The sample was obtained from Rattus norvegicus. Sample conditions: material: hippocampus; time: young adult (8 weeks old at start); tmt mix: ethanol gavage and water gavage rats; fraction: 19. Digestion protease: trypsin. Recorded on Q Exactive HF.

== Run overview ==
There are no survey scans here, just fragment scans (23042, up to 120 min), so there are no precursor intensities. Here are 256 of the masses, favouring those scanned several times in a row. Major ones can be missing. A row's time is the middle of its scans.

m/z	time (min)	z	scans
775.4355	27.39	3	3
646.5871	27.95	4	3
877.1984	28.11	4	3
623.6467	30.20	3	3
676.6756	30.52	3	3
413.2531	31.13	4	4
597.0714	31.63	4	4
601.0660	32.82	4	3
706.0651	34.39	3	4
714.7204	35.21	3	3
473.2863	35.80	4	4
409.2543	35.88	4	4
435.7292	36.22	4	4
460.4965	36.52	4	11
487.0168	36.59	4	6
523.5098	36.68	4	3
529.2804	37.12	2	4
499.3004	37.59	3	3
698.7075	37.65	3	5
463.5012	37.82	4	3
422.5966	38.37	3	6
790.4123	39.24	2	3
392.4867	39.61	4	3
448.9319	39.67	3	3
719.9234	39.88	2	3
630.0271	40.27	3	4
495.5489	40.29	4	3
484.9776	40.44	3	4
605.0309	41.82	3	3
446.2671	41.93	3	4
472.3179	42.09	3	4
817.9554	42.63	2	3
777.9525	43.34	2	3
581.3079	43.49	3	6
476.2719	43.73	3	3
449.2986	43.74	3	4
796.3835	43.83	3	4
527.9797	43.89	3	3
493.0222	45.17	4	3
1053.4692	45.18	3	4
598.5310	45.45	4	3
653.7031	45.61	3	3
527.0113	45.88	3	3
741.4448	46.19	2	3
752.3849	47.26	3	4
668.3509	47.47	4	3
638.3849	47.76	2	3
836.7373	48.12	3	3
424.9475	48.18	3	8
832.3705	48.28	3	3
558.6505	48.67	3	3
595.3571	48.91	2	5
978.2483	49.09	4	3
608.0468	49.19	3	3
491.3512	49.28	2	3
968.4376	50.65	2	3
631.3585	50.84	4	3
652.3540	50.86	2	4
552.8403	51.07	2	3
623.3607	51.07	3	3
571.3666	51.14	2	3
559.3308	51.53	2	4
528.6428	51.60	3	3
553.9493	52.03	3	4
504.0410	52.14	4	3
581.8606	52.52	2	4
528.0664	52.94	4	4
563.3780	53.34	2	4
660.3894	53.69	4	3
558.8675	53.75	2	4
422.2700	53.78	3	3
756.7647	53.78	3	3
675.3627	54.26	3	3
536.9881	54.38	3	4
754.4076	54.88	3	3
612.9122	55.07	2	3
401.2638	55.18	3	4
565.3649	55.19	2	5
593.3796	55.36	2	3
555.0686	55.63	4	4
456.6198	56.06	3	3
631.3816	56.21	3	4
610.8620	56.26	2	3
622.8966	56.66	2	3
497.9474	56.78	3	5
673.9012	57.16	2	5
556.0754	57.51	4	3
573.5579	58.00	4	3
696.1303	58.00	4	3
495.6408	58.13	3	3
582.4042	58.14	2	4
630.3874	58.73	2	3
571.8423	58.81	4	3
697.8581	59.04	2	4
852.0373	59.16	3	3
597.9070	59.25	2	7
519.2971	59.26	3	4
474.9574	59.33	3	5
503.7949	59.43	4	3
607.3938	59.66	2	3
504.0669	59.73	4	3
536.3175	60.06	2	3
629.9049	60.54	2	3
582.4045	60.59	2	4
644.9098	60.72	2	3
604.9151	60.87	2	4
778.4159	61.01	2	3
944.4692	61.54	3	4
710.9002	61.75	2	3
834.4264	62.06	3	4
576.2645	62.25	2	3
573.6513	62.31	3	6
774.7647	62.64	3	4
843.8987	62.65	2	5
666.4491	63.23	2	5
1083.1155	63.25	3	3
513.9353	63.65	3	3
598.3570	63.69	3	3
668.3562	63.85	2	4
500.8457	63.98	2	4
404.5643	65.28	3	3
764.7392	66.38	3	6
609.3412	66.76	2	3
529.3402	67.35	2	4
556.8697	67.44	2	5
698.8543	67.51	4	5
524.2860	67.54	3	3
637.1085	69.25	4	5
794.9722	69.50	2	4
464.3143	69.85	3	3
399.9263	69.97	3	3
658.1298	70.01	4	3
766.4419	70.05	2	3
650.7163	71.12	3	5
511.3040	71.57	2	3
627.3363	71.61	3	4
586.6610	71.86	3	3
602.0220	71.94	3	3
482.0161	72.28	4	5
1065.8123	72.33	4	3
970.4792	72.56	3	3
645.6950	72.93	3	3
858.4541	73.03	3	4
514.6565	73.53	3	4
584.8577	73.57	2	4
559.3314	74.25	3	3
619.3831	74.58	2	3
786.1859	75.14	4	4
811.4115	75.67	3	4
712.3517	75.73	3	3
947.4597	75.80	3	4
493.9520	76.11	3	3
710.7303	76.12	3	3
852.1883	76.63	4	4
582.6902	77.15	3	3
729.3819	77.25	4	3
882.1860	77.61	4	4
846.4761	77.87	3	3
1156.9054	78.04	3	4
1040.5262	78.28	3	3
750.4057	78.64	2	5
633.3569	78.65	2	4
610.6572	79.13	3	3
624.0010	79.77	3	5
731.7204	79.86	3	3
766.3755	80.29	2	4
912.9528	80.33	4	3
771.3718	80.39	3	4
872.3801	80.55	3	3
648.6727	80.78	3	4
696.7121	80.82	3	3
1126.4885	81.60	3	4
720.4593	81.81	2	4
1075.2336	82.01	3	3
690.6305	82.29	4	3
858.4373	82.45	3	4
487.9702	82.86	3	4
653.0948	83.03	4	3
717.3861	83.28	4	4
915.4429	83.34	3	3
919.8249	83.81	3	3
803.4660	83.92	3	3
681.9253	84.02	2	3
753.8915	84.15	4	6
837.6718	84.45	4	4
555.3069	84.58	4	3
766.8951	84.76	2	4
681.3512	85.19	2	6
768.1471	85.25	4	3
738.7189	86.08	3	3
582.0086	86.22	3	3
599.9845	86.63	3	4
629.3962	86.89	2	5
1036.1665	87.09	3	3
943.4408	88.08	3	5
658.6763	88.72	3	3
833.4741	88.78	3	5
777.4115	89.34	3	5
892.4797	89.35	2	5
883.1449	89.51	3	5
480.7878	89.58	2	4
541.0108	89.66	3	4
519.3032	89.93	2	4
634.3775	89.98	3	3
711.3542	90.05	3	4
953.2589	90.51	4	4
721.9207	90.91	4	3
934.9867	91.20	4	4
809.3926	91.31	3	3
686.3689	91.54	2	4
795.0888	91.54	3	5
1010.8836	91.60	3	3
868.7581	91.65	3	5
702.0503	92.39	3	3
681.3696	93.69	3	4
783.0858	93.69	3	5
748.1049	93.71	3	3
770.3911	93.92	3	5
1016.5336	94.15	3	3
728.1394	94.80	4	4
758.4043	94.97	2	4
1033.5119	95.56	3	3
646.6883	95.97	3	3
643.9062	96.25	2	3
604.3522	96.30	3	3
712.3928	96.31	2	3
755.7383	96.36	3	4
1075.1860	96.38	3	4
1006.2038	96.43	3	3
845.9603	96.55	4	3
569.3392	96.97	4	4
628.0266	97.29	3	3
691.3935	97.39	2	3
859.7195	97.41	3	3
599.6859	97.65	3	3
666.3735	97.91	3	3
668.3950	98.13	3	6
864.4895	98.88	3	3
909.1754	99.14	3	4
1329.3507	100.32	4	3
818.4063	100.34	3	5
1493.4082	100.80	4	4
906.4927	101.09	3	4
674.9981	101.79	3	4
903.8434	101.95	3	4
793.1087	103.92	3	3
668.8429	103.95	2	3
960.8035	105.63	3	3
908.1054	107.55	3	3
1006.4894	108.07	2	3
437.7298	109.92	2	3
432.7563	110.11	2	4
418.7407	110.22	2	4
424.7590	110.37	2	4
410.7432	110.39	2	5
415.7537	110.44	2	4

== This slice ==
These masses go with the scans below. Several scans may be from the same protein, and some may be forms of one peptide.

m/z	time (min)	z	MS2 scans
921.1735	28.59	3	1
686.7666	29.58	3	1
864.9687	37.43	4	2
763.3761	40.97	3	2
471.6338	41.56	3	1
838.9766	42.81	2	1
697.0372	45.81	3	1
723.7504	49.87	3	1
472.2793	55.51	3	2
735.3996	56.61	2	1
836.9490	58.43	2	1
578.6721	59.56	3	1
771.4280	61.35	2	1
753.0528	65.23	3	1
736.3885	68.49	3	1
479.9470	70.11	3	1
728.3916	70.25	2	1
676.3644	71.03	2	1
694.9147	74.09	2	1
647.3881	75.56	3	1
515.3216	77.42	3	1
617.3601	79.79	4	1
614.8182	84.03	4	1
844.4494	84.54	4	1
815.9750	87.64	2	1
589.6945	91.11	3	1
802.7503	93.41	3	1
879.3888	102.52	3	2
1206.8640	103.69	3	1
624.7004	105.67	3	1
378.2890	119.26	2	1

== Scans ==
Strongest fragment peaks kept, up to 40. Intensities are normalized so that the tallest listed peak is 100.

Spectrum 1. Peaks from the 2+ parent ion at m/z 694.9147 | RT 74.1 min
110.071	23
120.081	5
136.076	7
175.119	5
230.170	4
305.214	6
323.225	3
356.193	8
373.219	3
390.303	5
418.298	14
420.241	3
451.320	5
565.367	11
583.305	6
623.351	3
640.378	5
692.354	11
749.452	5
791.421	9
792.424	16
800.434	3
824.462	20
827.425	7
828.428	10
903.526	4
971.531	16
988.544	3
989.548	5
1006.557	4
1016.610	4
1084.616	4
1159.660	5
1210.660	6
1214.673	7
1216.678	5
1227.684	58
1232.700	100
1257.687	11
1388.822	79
Fragment assignments: y1 (175.12) | y3 (373.22) | y6 (640.38) | y8 (824.46) | y9 (971.53) | b1 (418.30) | b2 (565.37) | b4 (749.45) | b6 (903.53) | b7 (1016.61) | y3-17 (356.19) | y6-17 (623.35) | a1 (390.30) | precursor (1388.82) | immonium F (120.08) | cleaved tag (305.21)
Putative peptide: (+304.21)-LFPSPGLPTR - 0.99
Source protein: Patatin-like phospholipase domain containing 6 (Pnpla6, M0R715)

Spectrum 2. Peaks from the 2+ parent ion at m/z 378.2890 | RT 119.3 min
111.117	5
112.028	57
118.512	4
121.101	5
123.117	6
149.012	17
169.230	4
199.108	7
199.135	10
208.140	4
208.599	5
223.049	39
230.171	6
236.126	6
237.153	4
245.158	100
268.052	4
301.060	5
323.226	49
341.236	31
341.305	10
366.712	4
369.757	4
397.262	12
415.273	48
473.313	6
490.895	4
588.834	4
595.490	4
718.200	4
Fragment assignments: none made
Putative peptide: no confident match

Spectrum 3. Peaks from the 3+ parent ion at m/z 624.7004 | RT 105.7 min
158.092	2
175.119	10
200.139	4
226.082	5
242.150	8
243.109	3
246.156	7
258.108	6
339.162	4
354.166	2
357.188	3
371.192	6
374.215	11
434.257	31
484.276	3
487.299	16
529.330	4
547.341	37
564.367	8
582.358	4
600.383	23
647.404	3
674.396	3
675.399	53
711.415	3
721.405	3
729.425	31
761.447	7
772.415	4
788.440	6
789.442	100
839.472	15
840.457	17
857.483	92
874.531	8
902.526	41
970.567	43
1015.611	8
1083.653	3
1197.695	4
Fragment assignments: y1 (175.12) | y2 (246.16) | y3 (374.22) | y4 (487.30) | y5 (600.38) | y6 (729.43) | y7 (857.48) | y8 (970.57) | y9 (1083.65) | y10 (1197.70) | b1 (434.26) | b2 (547.34) | b3 (675.40) | b4 (789.44) | b5 (902.53) | b6 (1015.61) | y1-17 (158.09) | y3-17 (357.19) | y6-18 (711.42) | y7-18 (839.47) | y7-17 (840.46) | b2-18 (529.33) | b4-17 (772.42) | a3 (647.40) | a4 (761.45) | a5 (874.53) | internal-LQ (242.15) | internal-QN (243.11) | internal-QE (258.11) | internal-IQE (371.19) | internal-LIQE (484.28)
Putative peptide: (+304.21)-ELQNLIQELLQAR - 0.99
Source protein: Calbindin (Calb1, P07171)

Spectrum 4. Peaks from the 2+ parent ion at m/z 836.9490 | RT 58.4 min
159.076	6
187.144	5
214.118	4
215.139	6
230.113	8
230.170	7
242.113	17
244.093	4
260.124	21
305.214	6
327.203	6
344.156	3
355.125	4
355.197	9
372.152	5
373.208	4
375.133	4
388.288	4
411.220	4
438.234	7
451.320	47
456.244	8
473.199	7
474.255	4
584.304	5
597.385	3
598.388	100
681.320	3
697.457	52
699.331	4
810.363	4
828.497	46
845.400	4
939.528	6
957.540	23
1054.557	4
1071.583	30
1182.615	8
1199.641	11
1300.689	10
Fragment assignments: y1 (451.32) | y2 (598.39) | y3 (697.46) | y4 (828.50) | y5 (957.54) | y6 (1071.58) | y7 (1199.64) | y8 (1300.69) | b2 (159.08) | b3 (260.12) | b4 (373.21) | b5 (474.26) | b8 (845.40) | y5-18 (939.53) | y6-17 (1054.56) | y7-17 (1182.62) | b3-18 (242.11) | b4-18 (355.20) | b5-18 (456.24) | b6-18 (584.30) | b7-17 (699.33) | internal-TL-28 (187.14) | internal-TL (215.14) | internal-TQ (230.11) | internal-NE (244.09) | internal-TQN (344.16) | internal-QNE (372.15) | internal-NEM (375.13) | internal-TQNE (473.20) | cleaved tag (305.21)
Putative peptide: TGTLTQNEMVFK(+304.21) - 0.99
Source protein: Phospholipid-transporting ATPase (Atp9a, A0A8I6GI47)

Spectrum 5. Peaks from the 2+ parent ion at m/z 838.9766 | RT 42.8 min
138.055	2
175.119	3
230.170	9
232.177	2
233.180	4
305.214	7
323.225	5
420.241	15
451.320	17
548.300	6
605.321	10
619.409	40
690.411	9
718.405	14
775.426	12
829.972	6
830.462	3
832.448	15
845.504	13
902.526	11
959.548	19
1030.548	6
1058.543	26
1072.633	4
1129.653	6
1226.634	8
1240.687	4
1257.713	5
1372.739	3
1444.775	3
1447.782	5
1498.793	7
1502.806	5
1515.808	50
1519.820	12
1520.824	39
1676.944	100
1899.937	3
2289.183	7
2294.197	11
Fragment assignments: y1 (451.32) | y3 (619.41) | y5 (845.50) | y6 (902.53) | y7 (959.55) | y8 (1072.63) | y9 (1129.65) | y10 (1257.71) | b1 (420.24) | b2 (548.30) | b3 (605.32) | b4 (718.41) | b5 (775.43) | b6 (832.45) | b8 (1058.54) | b10 (1226.63) | y10-17 (1240.69) | a4 (690.41) | a8 (1030.55) | precursor-18^2 (829.97) | precursor-17^2 (830.46) | precursor (1676.94) | cleaved tag (305.21)
Putative peptide: (+304.21)-N(+0.98)QGLGGPEPAK(+304.21) - 0.99
Source protein: Microtubule-associated protein 6 (Map6, Q63560)

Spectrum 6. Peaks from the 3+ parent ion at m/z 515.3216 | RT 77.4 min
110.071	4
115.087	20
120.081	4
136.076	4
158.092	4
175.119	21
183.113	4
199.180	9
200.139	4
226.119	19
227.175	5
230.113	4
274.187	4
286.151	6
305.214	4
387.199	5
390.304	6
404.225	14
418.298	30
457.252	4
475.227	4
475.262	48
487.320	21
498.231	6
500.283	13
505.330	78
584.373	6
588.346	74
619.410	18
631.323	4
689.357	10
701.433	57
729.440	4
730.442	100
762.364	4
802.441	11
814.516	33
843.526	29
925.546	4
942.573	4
Fragment assignments: y1 (175.12) | y3 (404.23) | y4 (475.26) | y5 (588.35) | y6 (701.43) | y7 (814.52) | y8 (942.57) | b1 (418.30) | b2 (505.33) | b4 (730.44) | b5 (843.53) | y1-17 (158.09) | y2-17 (286.15) | y3-17 (387.20) | y4-18 (457.25) | y8-17 (925.55) | b2-18 (487.32) | b3-18 (584.37) | a1 (390.30) | internal-LL-28 (199.18) | internal-PQ (226.12) | internal-LL (227.18) | internal-TQ (230.11) | cleaved tag (305.21)
Putative peptide: (+304.21)-ISPQLLLATQR - 0.99
Source protein: Metal transporter (Cnnm3, D4ACK7)

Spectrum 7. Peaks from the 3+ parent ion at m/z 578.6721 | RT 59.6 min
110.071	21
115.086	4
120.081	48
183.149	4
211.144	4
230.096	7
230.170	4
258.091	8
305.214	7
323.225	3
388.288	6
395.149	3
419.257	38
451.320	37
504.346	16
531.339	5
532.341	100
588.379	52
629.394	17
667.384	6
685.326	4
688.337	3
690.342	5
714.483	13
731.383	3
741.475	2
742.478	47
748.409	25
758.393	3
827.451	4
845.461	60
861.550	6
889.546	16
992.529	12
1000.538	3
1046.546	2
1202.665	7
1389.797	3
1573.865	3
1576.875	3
Fragment assignments: y1 (451.32) | y2 (588.38) | y3 (748.41) | y4 (845.46) | y5 (992.53) | y7 (1202.67) | b1 (419.26) | b2 (532.34) | b3 (629.39) | b4 (742.48) | b5 (889.55) | y3-17 (731.38) | y4-18 (827.45) | a2 (504.35) | a4 (714.48) | a5 (861.55) | internal-IP-28 (183.15) | internal-IP (211.14) | internal-PC(+57.02)-28 (230.10) | internal-PC(+57.02) (258.09) | internal-PC(+57.02)H (395.15) | immonium H (110.07) | immonium F (120.08) | cleaved tag (305.21)
Putative peptide: (+304.21)-NIPIFPC(+57.02)HK(+304.21) - 0.99
Source protein: Regulator of G-protein signaling 7 (Rgs7, P49803)

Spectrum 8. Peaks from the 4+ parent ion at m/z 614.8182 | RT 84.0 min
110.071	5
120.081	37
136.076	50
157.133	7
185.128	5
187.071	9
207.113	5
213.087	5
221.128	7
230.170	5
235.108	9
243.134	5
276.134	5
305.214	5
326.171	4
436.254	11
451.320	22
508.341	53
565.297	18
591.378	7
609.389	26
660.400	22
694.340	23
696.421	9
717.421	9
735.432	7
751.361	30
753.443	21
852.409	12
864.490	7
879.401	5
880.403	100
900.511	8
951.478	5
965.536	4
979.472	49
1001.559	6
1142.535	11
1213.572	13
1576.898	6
Fragment assignments: y1 (451.32) | y2 (508.34) | y3 (609.39) | y4 (696.42) | y5 (753.44) | y6 (900.51) | y7 (1001.56) | b1 (436.25) | b2 (565.30) | b3 (694.34) | b4 (751.36) | b5 (880.40) | b6 (979.47) | b7 (1142.54) | b8 (1213.57) | y3-18 (591.38) | y5-18 (735.43) | a5 (852.41) | a6 (951.48) | internal-AI-28 (157.13) | internal-AI (185.13) | internal-EG (187.07) | internal-YA-28 (207.11) | internal-YA (235.11) | internal-IE (243.13) | immonium F (120.08) | immonium Y (136.08) | cleaved tag (305.21)
Putative peptide: (+304.21)-MEEGEVYAIETFGSTGK(+304.21) - 0.99
Source protein: Methionine aminopeptidase 2 (Metap2, P38062)

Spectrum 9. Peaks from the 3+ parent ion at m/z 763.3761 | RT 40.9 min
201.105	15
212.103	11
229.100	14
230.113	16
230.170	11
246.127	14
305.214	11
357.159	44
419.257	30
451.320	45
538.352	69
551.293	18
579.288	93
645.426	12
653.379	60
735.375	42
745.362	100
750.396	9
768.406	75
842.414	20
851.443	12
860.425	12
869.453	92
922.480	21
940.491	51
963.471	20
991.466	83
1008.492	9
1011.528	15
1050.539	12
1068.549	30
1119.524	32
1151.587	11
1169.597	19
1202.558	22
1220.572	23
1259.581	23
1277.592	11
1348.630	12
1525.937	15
Fragment assignments: y1 (451.32) | y2 (538.35) | y3 (653.38) | y4 (768.41) | y5 (869.45) | y6 (940.49) | y7 (1011.53) | y8 (1068.55) | y9 (1169.60) | b1 (419.26) | b2 (579.29) | b5 (860.43) | b6 (991.47) | b7 (1119.52) | b8 (1220.57) | b9 (1277.59) | b10 (1348.63) | y4-18 (750.40) | y5-18 (851.44) | y6-18 (922.48) | y8-18 (1050.54) | y9-18 (1151.59) | b4-18 (745.36) | b5-18 (842.41) | b8-18 (1202.56) | b9-18 (1259.58) | a2 (551.29) | a6 (963.47) | internal-PM-28 (201.11) | internal-QT-18 (212.10) | internal-PM (229.10) | internal-QT (230.11) | internal-PMQ (357.16) | cleaved tag (305.21)
Putative peptide: (+304.21)-NC(+57.02)PSPMQTGAATDDSK(+304.21) - 0.99
Source protein: ELAV-like protein 4 (Elavl4, O09032)

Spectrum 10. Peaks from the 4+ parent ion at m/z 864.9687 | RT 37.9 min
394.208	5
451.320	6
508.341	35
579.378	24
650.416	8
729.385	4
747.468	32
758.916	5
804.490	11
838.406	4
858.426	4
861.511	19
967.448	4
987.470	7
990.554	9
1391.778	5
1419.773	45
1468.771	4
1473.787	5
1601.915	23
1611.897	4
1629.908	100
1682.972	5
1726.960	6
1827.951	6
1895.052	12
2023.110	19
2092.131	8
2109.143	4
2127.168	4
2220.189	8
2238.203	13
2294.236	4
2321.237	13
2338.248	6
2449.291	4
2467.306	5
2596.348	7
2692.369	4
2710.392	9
Fragment assignments: y1 (451.32) | y2 (508.34) | y3 (579.38) | y4 (650.42) | y5 (747.47) | y6 (804.49) | y7 (861.51) | y8 (990.55) | y16 (1827.95) | b4 (729.39) | b5 (858.43) | b6 (987.47) | b7 (1419.77) | b8^2 (758.92) | b9 (1629.91) | b10 (1726.96) | b12 (1895.05) | b13 (2023.11) | b15 (2238.20) | b17 (2467.31) | b18 (2596.35) | b20 (2710.39) | b9-18 (1611.90) | b14-18 (2092.13) | b15-18 (2220.19) | b16-18 (2321.24) | b17-18 (2449.29) | b20-18 (2692.37) | a7 (1391.78) | a9 (1601.92) | internal-PPAQ (394.21)
Putative peptide: (+304.21)-TEGHEEK(+304.21)PLPPAQSQTQEGGPAAGK(+304.21) - 0.99
Source protein: Microtubule-associated protein 6 (Map6, Q63560)

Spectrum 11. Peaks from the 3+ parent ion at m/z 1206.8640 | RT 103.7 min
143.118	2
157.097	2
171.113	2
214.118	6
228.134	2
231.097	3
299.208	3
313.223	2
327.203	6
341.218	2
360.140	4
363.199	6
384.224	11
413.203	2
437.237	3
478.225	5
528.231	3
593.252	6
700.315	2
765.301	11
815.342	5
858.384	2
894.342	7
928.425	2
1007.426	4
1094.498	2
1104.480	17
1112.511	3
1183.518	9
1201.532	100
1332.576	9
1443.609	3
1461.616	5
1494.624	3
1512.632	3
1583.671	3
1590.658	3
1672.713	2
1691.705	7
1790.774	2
Fragment assignments: none made
Putative peptide: unknown

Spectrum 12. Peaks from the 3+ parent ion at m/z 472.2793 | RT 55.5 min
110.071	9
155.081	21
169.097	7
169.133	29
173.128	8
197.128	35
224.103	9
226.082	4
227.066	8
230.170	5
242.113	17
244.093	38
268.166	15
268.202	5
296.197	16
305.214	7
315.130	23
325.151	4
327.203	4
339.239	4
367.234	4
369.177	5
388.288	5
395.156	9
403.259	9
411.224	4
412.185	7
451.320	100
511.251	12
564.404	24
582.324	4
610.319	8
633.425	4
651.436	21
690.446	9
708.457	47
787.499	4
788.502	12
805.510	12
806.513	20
Fragment assignments: y1 (451.32) | y2 (564.40) | y3 (651.44) | y4 (708.46) | y5 (805.51) | y5^2 (403.26) | b2 (244.09) | b3 (315.13) | b4 (412.19) | b5 (511.25) | b6 (610.32) | y3-18 (633.43) | y4-18 (690.45) | y5-18 (787.50) | b2-18 (226.08) | b2-17 (227.07) | b4-17 (395.16) | a6 (582.32) | internal-PG (155.08) | internal-AP (169.10) | internal-PV-28 (169.13) | internal-PV (197.13) | internal-PGS-18 (224.10) | internal-PGS (242.11) | internal-APV (268.17) | internal-PVV (296.20) | internal-APVV (367.23) | cleaved tag (305.21)
Putative peptide: DQAPVVPGSLK(+304.21) - 0.99
Source protein: Microtubule-associated protein 6 (Map6, Q63560)

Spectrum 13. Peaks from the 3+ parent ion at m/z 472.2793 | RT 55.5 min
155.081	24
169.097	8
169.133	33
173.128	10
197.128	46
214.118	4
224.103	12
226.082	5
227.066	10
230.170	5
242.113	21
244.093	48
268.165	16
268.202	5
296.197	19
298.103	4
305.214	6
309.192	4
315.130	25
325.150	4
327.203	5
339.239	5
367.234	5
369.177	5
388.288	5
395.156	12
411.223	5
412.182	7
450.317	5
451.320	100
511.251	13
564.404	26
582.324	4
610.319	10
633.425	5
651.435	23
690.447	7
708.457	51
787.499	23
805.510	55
The same precursor as scan 12 and at about the same time. Shared peaks include scan 12's b4, b5, b6, y1, y2, y3, y4 and y5.
Fragment assignments: y1 (451.32) | y2 (564.40) | y3 (651.44) | y4 (708.46) | y5 (805.51) | b2 (244.09) | b3 (315.13) | b4 (412.18) | b5 (511.25) | b6 (610.32) | y3-18 (633.43) | y4-18 (690.45) | y5-18 (787.50) | b2-18 (226.08) | b2-17 (227.07) | b3-17 (298.10) | b4-17 (395.16) | a6 (582.32) | internal-PG (155.08) | internal-AP (169.10) | internal-PV-28 (169.13) | internal-PV (197.13) | internal-PGS-18 (224.10) | internal-PGS (242.11) | internal-APV (268.17) | internal-PVV (296.20) | internal-APVV (367.23) | cleaved tag (305.21)
Putative peptide: DQAPVVPGSLK(+304.21) - 0.99
Source protein: Microtubule-associated protein 6 (Map6, Q63560)

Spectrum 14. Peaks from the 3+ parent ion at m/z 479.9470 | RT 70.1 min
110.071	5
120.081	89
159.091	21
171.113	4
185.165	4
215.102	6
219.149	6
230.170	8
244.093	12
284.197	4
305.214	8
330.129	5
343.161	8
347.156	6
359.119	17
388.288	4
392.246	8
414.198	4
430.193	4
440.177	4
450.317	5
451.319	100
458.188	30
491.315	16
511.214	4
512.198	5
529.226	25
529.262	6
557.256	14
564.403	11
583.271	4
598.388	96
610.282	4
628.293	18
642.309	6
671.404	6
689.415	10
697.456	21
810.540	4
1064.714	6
Fragment assignments: y1 (451.32) | y2 (598.39) | y3 (697.46) | y4 (810.54) | b2 (215.10) | b3 (330.13) | b4 (458.19) | b5 (557.26) | b6 (628.29) | b4-18 (440.18) | b6-18 (610.28) | a4 (430.19) | a5 (529.26) | internal-VA (171.11) | internal-DQ (244.09) | internal-VAI (284.20) | internal-DQV (343.16) | internal-DDQ (359.12) | internal-DQVA (414.20) | immonium F (120.08) | cleaved tag (305.21)
Putative peptide: VDDQVAIVFK(+304.21) - 0.99
Source protein: Serine/threonine-protein phosphatase 2A activator (Ptpa, A0A8I6ASU9)

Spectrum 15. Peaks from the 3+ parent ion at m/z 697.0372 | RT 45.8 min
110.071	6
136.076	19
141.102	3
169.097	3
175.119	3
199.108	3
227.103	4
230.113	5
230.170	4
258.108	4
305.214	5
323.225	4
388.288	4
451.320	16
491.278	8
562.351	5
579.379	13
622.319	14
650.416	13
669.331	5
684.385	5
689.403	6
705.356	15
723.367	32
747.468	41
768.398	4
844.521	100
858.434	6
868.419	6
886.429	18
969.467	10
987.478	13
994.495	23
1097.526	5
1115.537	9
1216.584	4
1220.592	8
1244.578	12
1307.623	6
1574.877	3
Fragment assignments: y1 (451.32) | y2 (579.38) | y3 (650.42) | y4 (747.47) | y5 (844.52) | b2 (491.28) | b3 (622.32) | b4 (723.37) | b5 (886.43) | b6 (987.48) | b7 (1115.54) | b8 (1244.58) | y2-17 (562.35) | b4-18 (705.36) | b5-18 (868.42) | b6-18 (969.47) | b7-18 (1097.53) | a5 (858.43) | a8 (1216.58) | internal-PA-28 (141.10) | internal-PA (169.10) | internal-EP-28 (199.11) | internal-EP (227.10) | internal-TQ (230.11) | internal-QE (258.11) | immonium Y (136.08) | cleaved tag (305.21)
Putative peptide: (+304.21)-GEMTYTQEPPAQK(+304.21) as its M+1 isotope - 0.99
Source protein: Oxysterol-binding protein (Osbpl3, D3ZHZ3)

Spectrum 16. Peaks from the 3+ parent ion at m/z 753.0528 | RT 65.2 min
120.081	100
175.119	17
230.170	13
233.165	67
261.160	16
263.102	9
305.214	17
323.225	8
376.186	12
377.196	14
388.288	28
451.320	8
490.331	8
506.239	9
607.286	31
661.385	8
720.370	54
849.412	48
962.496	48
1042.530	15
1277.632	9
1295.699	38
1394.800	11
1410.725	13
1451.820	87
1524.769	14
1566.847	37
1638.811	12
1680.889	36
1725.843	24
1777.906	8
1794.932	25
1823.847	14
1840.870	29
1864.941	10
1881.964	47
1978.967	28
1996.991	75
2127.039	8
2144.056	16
Fragment assignments: y1 (175.12) | y3 (377.20) | y4 (506.24) | y5 (607.29) | y6 (720.37) | y7 (849.41) | y8 (962.50) | y9 (1394.80) | y10 (1451.82) | y11 (1566.85) | y12 (1680.89) | y13 (1794.93) | y14 (1881.96) | y15 (1996.99) | y16 (2144.06) | b2 (261.16) | b3 (376.19) | y13-17 (1777.91) | y14-17 (1864.94) | y15-18 (1978.97) | y16-17 (2127.04) | b9-18 (1277.63) | a2 (233.17) | internal-FD (263.10) | internal-GK(+304.21) (490.33) | immonium F (120.08) | cleaved tag (305.21)
Putative peptide: LFDSNNDGK(+304.21)LELTEMAR - 0.99
Source protein: Calbindin (Calb1, P07171)

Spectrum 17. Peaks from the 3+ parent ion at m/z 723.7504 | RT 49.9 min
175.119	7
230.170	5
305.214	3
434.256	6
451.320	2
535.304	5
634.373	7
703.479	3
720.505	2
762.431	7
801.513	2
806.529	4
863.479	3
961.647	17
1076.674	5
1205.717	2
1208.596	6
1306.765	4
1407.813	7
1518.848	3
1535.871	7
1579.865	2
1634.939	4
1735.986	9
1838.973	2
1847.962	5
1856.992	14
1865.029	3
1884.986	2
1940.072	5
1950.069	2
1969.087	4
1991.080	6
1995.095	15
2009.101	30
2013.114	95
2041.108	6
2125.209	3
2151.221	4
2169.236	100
Fragment assignments: y1 (175.12) | y3 (720.51) | y5 (961.65) | y6 (1076.67) | y7 (1205.72) | y8 (1306.77) | y9 (1407.81) | y10 (1535.87) | y11 (1634.94) | y12 (1735.99) | b1 (434.26) | b2 (535.30) | b3 (634.37) | b4 (762.43) | b5 (863.48) | b8 (1208.60) | y3-17 (703.48) | y10-17 (1518.85) | precursor (2169.24) | cleaved tag (305.21)
Putative peptide: (+304.21)-ETVQTTEDQILK(+304.21)R - 0.99
Source protein: Vinculin (Vcl, P85972)

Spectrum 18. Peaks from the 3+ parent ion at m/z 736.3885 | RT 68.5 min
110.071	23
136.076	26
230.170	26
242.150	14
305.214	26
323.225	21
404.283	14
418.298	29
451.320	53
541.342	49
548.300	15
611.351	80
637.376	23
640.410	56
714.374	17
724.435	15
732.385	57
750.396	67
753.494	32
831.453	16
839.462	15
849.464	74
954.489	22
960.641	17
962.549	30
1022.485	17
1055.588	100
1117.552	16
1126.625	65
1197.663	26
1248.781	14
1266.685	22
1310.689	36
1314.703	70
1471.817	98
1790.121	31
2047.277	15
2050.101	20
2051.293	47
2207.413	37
Fragment assignments: y1 (451.32) | y2 (611.35) | y3 (724.44) | y4 (839.46) | y5 (954.49) | y6 (1117.55) | b3 (548.30) | b5 (750.40) | b6 (849.46) | b7 (962.55) | b5-18 (732.39) | b6-18 (831.45) | immonium Y (136.08) | cleaved tag (305.21)
Putative peptide: (+304.21)-AGDTTVLQYDDIC(+57.02)K(+304.21) - 0.99
Source protein: Methionine aminopeptidase 2 (Metap2, P38062)

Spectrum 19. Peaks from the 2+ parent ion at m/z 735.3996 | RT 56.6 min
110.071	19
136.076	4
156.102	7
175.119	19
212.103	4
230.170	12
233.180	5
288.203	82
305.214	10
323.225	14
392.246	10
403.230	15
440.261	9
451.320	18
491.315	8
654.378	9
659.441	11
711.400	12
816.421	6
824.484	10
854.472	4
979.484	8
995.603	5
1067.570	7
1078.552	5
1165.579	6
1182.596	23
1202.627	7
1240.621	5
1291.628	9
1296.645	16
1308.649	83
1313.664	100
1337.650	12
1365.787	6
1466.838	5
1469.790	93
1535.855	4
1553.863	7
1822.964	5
Fragment assignments: y1 (175.12) | y2 (288.20) | y3 (403.23) | y7 (816.42) | y8 (979.48) | y9 (1078.55) | b1 (392.25) | b2 (491.32) | b3 (654.38) | b4 (711.40) | b5 (824.48) | b7 (1067.57) | b8 (1182.60) | b8-17 (1165.58) | precursor (1469.79) | immonium Y (136.08) | cleaved tag (305.21)
Putative peptide: (+304.21)-SVYGLQN(+0.98)DIR - 0.95
Source protein: Regulator of G-protein signaling 7 (Rgs7, P49803)

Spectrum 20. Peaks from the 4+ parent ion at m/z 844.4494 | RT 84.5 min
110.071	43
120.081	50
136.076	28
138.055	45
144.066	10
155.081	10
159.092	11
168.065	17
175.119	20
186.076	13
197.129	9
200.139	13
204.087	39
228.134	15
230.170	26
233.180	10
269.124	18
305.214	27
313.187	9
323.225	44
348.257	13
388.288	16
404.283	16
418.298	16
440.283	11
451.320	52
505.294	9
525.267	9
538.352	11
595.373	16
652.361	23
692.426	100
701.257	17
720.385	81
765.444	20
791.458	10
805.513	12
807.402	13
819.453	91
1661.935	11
Fragment assignments: y1 (451.32) | y2 (538.35) | y3 (595.37) | y4 (692.43) | y5 (805.51) | b1 (404.28) | b4 (720.39) | b5 (819.45) | a5 (791.46) | internal-PGN (269.12) | internal-PVAQE (525.27) | cleaved tag (305.21)
Putative peptide: (+304.21)-VNSDVPGNMADDVPVAQETVQVIPGSK(+304.21) - 0.90
Source protein: Oxysterol-binding protein (Osbpl2, A6KMB6)

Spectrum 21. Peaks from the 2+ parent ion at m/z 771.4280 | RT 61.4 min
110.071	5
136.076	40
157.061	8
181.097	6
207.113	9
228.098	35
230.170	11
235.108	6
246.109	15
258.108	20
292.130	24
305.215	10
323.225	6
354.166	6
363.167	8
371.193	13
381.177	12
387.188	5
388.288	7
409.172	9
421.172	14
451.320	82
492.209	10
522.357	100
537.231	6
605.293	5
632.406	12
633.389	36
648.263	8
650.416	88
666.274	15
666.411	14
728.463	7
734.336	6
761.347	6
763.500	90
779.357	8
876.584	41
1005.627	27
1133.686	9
Fragment assignments: y1 (451.32) | y2 (522.36) | y3 (650.42) | y4 (763.50) | y5 (876.58) | y6 (1005.63) | y7 (1133.69) | b3 (246.11) | b4 (409.17) | b5 (537.23) | b6 (666.27) | b7 (779.36) | y3-18 (632.41) | y3-17 (633.39) | b2-18 (157.06) | b3-18 (228.10) | b6-18 (648.26) | b7-18 (761.35) | a4 (381.18) | internal-AY-28 (207.11) | internal-AY (235.11) | internal-QE (258.11) | internal-YQ (292.13) | internal-AYQ (363.17) | internal-QEL (371.19) | internal-YQE (421.17) | internal-AYQE (492.21) | immonium Y (136.08) | cleaved tag (305.22)
Putative peptide: SSAYQELLQAK(+304.21) - 0.99
Source protein: Regulator of G-protein signaling 7 (Rgs7, P49803)

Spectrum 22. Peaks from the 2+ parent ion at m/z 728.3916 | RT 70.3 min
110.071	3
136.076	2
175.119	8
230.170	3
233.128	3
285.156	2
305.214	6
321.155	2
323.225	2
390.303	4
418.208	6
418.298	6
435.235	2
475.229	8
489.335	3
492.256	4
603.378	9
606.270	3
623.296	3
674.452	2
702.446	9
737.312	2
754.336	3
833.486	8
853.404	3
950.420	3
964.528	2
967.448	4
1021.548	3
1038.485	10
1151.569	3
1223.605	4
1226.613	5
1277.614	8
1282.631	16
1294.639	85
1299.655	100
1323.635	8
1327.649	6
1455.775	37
Fragment assignments: y1 (175.12) | y3 (435.24) | y4 (492.26) | y5 (623.30) | y6 (754.34) | y7 (853.40) | y8 (967.45) | y9 (1038.49) | b1 (418.30) | b2 (489.34) | b3 (603.38) | b4 (702.45) | b5 (833.49) | b6 (964.53) | b7 (1021.55) | y2-17 (321.16) | y3-17 (418.21) | y4-17 (475.23) | y5-17 (606.27) | y6-17 (737.31) | y8-17 (950.42) | a1 (390.30) | a4 (674.45) | precursor (1455.78) | internal-ANV (285.16) | immonium Y (136.08) | cleaved tag (305.21)
Putative peptide: (+304.21)-LANVMMGPYR - 0.99
Source protein: Vinculin (Vcl, P85972)

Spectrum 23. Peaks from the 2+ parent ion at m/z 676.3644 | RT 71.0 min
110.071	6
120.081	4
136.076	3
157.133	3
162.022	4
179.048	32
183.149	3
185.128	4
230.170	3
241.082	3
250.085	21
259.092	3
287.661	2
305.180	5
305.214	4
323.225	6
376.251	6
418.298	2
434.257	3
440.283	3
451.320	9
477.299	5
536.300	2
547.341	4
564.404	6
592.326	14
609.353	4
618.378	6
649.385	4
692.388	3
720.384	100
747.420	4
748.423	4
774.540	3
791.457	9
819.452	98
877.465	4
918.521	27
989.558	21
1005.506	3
Fragment assignments: y1 (179.05) | y2 (250.09) | b1 (376.25) | b2 (477.30) | b3 (592.33) | b4 (720.38) | b5 (819.45) | b6 (918.52) | b7 (989.56) | a4 (692.39) | a5 (791.46) | internal-AL-28 (157.13) | internal-AL (185.13) | cleaved tag (305.21)
Putative peptide: (+304.21)-ATDQVVALAC(+57.02) - 0.99
Source protein: cGMP-dependent 3',5'-cyclic phosphodiesterase (Pde2a, Q01062)

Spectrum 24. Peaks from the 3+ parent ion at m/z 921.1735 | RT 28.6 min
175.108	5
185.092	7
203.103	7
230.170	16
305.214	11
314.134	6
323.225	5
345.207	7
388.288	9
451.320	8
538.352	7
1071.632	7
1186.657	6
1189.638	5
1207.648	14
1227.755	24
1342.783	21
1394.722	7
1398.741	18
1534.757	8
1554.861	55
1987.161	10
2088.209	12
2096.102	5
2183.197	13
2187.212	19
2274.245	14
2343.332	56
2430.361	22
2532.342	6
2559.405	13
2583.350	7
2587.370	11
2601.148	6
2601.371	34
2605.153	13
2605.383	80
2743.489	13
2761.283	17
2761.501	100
Fragment assignments: y1 (451.32) | y2 (538.35) | y5 (1227.76) | y6 (1342.78) | y8 (1554.86) | y9 (1987.16) | y10 (2088.21) | y13 (2343.33) | y14 (2430.36) | y15 (2559.41) | b2 (203.10) | b9 (1207.65) | b12 (1534.76) | b14 (2096.10) | b2-18 (185.09) | b3-18 (314.13) | b9-18 (1189.64) | a2 (175.11) | precursor (2761.50) | cleaved tag (305.21)
Putative peptide: TTESPSATK(+304.21)PDDK(+304.21)EQSK(+304.21) - 0.99
Source protein: Microtubule-associated protein 6 (Map6, Q63560)

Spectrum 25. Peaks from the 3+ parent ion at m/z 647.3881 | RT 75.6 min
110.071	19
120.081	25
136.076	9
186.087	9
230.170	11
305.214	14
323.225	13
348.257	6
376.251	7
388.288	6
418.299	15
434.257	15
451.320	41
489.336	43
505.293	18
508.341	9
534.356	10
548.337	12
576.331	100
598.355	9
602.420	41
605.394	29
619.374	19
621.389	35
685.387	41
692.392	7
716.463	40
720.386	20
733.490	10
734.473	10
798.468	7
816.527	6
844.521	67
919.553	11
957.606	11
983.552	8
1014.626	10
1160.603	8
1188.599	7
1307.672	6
Fragment assignments: y1 (451.32) | y2 (598.36) | y3 (685.39) | y4 (798.47) | y6 (983.55) | b1 (418.30) | b2 (489.34) | b3 (602.42) | b4 (716.46) | b5 (844.52) | b6 (957.61) | b7 (1014.63) | y2-64 (534.36) | y3-64 (621.39) | y4-64 (734.47) | y6-64 (919.55) | a5 (816.53) | internal-GQ (186.09) | cleaved tag (305.21)
Putative peptide: (+304.21)-LALNQIGQISM(+15.99)K(+304.21) - 0.99
Source protein: Ribosome-recycling factor, mitochondrial (Mrrf, Q5RKI9)

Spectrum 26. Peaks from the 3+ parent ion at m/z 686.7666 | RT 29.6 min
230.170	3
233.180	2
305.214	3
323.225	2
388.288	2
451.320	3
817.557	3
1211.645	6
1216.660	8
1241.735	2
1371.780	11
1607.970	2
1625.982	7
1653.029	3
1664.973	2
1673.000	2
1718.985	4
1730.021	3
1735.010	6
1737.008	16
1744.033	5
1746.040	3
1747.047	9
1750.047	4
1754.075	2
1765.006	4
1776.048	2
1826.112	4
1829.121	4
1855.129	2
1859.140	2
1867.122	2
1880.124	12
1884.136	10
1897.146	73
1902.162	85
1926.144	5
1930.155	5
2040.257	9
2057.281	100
Fragment assignments: y1 (451.32) | y4 (817.56) | y9 (1653.03) | b6 (1241.74) | b9 (1607.97) | cleaved tag (305.21)
Putative peptide: (+304.21)-TSTSQK(+304.21)PLRK(+304.21) - 0.90
Source protein: Microtubule-associated protein 6 (Map6, Q63560)

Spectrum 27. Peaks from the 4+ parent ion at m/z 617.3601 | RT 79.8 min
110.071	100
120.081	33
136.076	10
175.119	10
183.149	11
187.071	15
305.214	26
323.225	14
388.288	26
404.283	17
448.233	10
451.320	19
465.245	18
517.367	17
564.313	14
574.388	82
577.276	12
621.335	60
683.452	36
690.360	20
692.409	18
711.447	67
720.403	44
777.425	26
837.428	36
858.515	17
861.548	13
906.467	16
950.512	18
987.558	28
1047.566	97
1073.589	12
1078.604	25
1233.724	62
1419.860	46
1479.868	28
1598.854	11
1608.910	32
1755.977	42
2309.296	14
Fragment assignments: y1 (175.12) | y3 (448.23) | y4 (577.28) | y5 (690.36) | y6 (837.43) | y7 (950.51) | y8 (1047.57) | y9 (1479.87) | y10 (1608.91) | y11 (1755.98) | b1 (404.28) | b2 (517.37) | b3 (574.39) | b4 (711.45) | b5 (858.52) | b6 (987.56) | b7 (1419.86) | a4 (683.45) | immonium H (110.07) | immonium F (120.08) | cleaved tag (305.21)
Putative peptide: (+304.21)-VLGHFEK(+304.21)PLFLELC(+57.02)R - 0.99
Source protein: Patatin-like phospholipase domain containing 6 (Pnpla6, M0R715)

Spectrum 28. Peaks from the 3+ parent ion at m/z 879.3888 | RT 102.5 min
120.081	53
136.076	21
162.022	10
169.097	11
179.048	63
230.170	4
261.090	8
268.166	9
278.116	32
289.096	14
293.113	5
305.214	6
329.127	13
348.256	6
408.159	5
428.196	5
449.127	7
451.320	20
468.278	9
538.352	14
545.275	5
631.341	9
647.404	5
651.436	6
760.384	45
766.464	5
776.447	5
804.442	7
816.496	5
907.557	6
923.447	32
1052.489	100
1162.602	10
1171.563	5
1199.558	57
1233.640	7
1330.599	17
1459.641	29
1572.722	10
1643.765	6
Fragment assignments: y1 (179.05) | y2 (278.12) | y5 (545.28) | b1 (468.28) | b2 (631.34) | b3 (760.38) | b4 (923.45) | b5 (1052.49) | b6 (1199.56) | b7 (1330.60) | b8 (1459.64) | b9 (1572.72) | b10 (1643.77) | a6 (1171.56) | internal-PA (169.10) | internal-ME (261.09) | internal-PAV (268.17) | internal-C(+57.02)Q (289.10) | internal-YE (293.11) | internal-C(+57.02)PA (329.13) | internal-EFM (408.16) | internal-C(+57.02)PAV (428.20) | internal-C(+57.02)QC(+57.02) (449.13) | immonium F (120.08) | immonium Y (136.08) | cleaved tag (305.21)
Putative peptide: (+304.21)-YYEYEFMELAC(+57.02)QC(+57.02)PAVVC(+57.02) - 0.99
Source protein: Phospholipid-transporting ATPase (Atp9a, A0A8I6GI47)

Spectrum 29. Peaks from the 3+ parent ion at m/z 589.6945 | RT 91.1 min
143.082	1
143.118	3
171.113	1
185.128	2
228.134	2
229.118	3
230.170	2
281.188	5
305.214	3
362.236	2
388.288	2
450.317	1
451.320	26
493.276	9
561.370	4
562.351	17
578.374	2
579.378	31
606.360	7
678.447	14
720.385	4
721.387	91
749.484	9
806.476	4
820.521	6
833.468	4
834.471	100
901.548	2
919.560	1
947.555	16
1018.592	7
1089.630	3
Fragment assignments: y1 (451.32) | y2 (579.38) | y3 (678.45) | y4 (749.48) | y5 (820.52) | b1 (362.24) | b2 (493.28) | b3 (606.36) | b4 (721.39) | b5 (834.47) | b6 (947.56) | b7 (1018.59) | b8 (1089.63) | y2-18 (561.37) | y2-17 (562.35) | a5 (806.48) | a6 (919.56) | internal-AA (143.08) | internal-AV-28 (143.12) | internal-AV (171.11) | internal-IA (185.13) | internal-VQ (228.13) | internal-ID (229.12) | cleaved tag (305.21)
Putative peptide: (+304.21)-GMIDLIAAVQK(+304.21) - 0.99
Source protein: Receptor-type tyrosine-protein phosphatase epsilon (Ptpre, B2GV87)

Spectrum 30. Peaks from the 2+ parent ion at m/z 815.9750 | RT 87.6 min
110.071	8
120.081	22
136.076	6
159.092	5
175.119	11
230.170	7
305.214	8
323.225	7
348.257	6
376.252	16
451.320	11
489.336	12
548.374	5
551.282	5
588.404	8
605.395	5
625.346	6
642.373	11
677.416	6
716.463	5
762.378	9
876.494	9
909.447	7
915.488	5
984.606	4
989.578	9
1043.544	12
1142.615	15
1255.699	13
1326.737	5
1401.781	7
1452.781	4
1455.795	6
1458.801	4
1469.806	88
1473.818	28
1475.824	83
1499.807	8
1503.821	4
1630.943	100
Fragment assignments: y1 (175.12) | y5 (642.37) | y7 (915.49) | y8 (1043.54) | y9 (1142.62) | y10 (1255.70) | b1 (376.25) | b2 (489.34) | b3 (588.40) | b4 (716.46) | b5 (876.49) | b6 (989.58) | y5-17 (625.35) | a1 (348.26) | precursor (1630.94) | immonium W (159.09) | cleaved tag (305.21)
Putative peptide: (+304.21)-AIVQC(+57.02)IPAWLR - 0.99
Source protein: Solute carrier family 53 member 1 (Xpr1, A0A8I6GL93)

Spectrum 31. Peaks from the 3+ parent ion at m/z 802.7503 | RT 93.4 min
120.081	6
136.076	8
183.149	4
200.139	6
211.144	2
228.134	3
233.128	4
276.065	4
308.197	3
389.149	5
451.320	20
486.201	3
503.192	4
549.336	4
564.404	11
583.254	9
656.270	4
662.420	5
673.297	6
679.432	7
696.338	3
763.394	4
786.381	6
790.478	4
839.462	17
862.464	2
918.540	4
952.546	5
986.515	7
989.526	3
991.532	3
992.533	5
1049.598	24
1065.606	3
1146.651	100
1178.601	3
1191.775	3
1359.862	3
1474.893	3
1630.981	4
Fragment assignments: y1 (451.32) | y2 (564.40) | y3 (679.43) | y4 (839.46) | y5 (952.55) | y6 (1049.60) | y7 (1146.65) | b2 (228.13) | b4 (503.19) | b6 (673.30) | b7 (786.38) | b6-17 (656.27) | a2 (200.14) | internal-PL-28 (183.15) | internal-PL (211.14) | internal-C(+57.02)D (276.07) | internal-PPL (308.20) | internal-LC(+57.02)D (389.15) | internal-PLC(+57.02)D (486.20) | internal-PPLC(+57.02)D (583.25) | internal-PPLC(+57.02)DI (696.34) | immonium Y (136.08)
Putative peptide: NLC(+57.02)DLGIVDPYPPLC(+57.02)DIK(+304.21) - 0.99
Source protein: Methionine aminopeptidase 2 (Metap2, P38062)

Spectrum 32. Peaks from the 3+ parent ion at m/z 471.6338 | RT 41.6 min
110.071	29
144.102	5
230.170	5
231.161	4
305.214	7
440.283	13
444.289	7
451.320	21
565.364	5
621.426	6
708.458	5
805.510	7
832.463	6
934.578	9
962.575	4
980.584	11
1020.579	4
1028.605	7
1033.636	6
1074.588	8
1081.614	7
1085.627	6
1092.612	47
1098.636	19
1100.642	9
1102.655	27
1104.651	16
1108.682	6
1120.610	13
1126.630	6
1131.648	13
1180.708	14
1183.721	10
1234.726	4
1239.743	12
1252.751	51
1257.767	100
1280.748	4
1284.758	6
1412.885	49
Fragment assignments: y1 (451.32) | y3 (621.43) | y4 (708.46) | y5 (805.51) | b1^2 (231.16) | b6 (962.58) | b5-17 (832.46) | a6 (934.58) | precursor (1412.89) | cleaved tag (305.21)
Putative peptide: (+304.21)-RFPSGIK(+304.21) - 0.90
Source protein: Alpha-galactosidase (Gla, A0ABK0LNX9)

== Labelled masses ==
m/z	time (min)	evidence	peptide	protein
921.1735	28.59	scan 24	TTESPSATK(+304.21)PDDK(+304.21)EQSK(+304.21)	Map6
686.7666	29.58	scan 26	(+304.21)-TSTSQK(+304.21)PLRK(+304.21)	Map6
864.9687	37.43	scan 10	(+304.21)-TEGHEEK(+304.21)PLPPAQSQTQEGGPAAGK(+304.21)	Map6
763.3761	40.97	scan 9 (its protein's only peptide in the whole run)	(+304.21)-NC(+57.02)PSPMQTGAATDDSK(+304.21)	Elavl4 (rests on one peptide)
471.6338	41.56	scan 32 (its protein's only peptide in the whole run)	(+304.21)-RFPSGIK(+304.21)	Gla (rests on one peptide)
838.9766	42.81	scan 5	(+304.21)-N(+0.98)QGLGGPEPAK(+304.21)	Map6
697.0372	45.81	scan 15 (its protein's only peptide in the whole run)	(+304.21)-GEMTYTQEPPAQK(+304.21) as its M+1 isotope	Osbpl3 (rests on one peptide)
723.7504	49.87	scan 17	(+304.21)-ETVQTTEDQILK(+304.21)R	Vcl
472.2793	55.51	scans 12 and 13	DQAPVVPGSLK(+304.21)	Map6
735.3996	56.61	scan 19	(+304.21)-SVYGLQN(+0.98)DIR	Rgs7
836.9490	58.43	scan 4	TGTLTQNEMVFK(+304.21)	Atp9a
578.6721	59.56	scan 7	(+304.21)-NIPIFPC(+57.02)HK(+304.21)	Rgs7
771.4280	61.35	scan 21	SSAYQELLQAK(+304.21)	Rgs7
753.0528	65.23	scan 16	LFDSNNDGK(+304.21)LELTEMAR	Calb1
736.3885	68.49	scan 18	(+304.21)-AGDTTVLQYDDIC(+57.02)K(+304.21)	Metap2
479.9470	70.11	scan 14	VDDQVAIVFK(+304.21)	Ptpa
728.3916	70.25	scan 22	(+304.21)-LANVMMGPYR	Vcl
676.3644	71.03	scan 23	(+304.21)-ATDQVVALAC(+57.02)	Pde2a
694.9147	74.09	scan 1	(+304.21)-LFPSPGLPTR	Pnpla6
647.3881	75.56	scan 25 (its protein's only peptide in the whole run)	(+304.21)-LALNQIGQISM(+15.99)K(+304.21)	Mrrf (rests on one peptide)
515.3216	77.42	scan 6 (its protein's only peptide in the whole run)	(+304.21)-ISPQLLLATQR	Cnnm3 (rests on one peptide)
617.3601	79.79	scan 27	(+304.21)-VLGHFEK(+304.21)PLFLELC(+57.02)R	Pnpla6
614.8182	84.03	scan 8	(+304.21)-MEEGEVYAIETFGSTGK(+304.21)	Metap2
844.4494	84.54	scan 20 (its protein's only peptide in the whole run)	(+304.21)-VNSDVPGNMADDVPVAQETVQVIPGSK(+304.21)	Osbpl2 (rests on one peptide)
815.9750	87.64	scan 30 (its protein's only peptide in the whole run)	(+304.21)-AIVQC(+57.02)IPAWLR	Xpr1 (rests on one peptide)
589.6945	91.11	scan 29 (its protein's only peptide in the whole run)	(+304.21)-GMIDLIAAVQK(+304.21)	Ptpre (rests on one peptide)
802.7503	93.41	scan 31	NLC(+57.02)DLGIVDPYPPLC(+57.02)DIK(+304.21)	Metap2
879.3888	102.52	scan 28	(+304.21)-YYEYEFMELAC(+57.02)QC(+57.02)PAVVC(+57.02)	Atp9a
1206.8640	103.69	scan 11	no label	-
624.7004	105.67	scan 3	(+304.21)-ELQNLIQELLQAR	Calb1
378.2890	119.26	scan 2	no label	-

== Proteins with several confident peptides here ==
- Scans 1 and 27: 2 peptides of Patatin-like phospholipase domain containing 6 (Pnpla6, M0R715). These scans cover residues 179-193 and 335-344 of its 1356 residues.
- Scans 3 and 16: 2 peptides of Calbindin (Calb1, P07171). These scans cover residues 35-47 and 153-169 of its 261 residues.
- Scans 4 and 28: 2 peptides of Phospholipid-transporting ATPase (Atp9a, A0A8I6GI47). These scans cover residues 451-462 and 798-815 of its 1105 residues.
- Scans 5, 10, 12, 13, 24 and 26: 5 peptides of Microtubule-associated protein 6 (Map6, Q63560). These scans cover residues 248-272, 562-571, 587-603, 668-678 and 813-823 of its 952 residues.
- Scans 7, 19 and 21: 3 peptides of Regulator of G-protein signaling 7 (Rgs7, P49803). These scans cover residues 229-238, 441-451 and 456-464 of its 477 residues.
- Scans 8, 18 and 31: 3 peptides of Methionine aminopeptidase 2 (Metap2, P38062). These scans cover residues 236-249, 355-371 and 434-451 of its 478 residues.
- Scans 17 and 22: 2 peptides of Vinculin (Vcl, P85972). These scans cover residues 60-72 and 529-538 of its 1066 residues.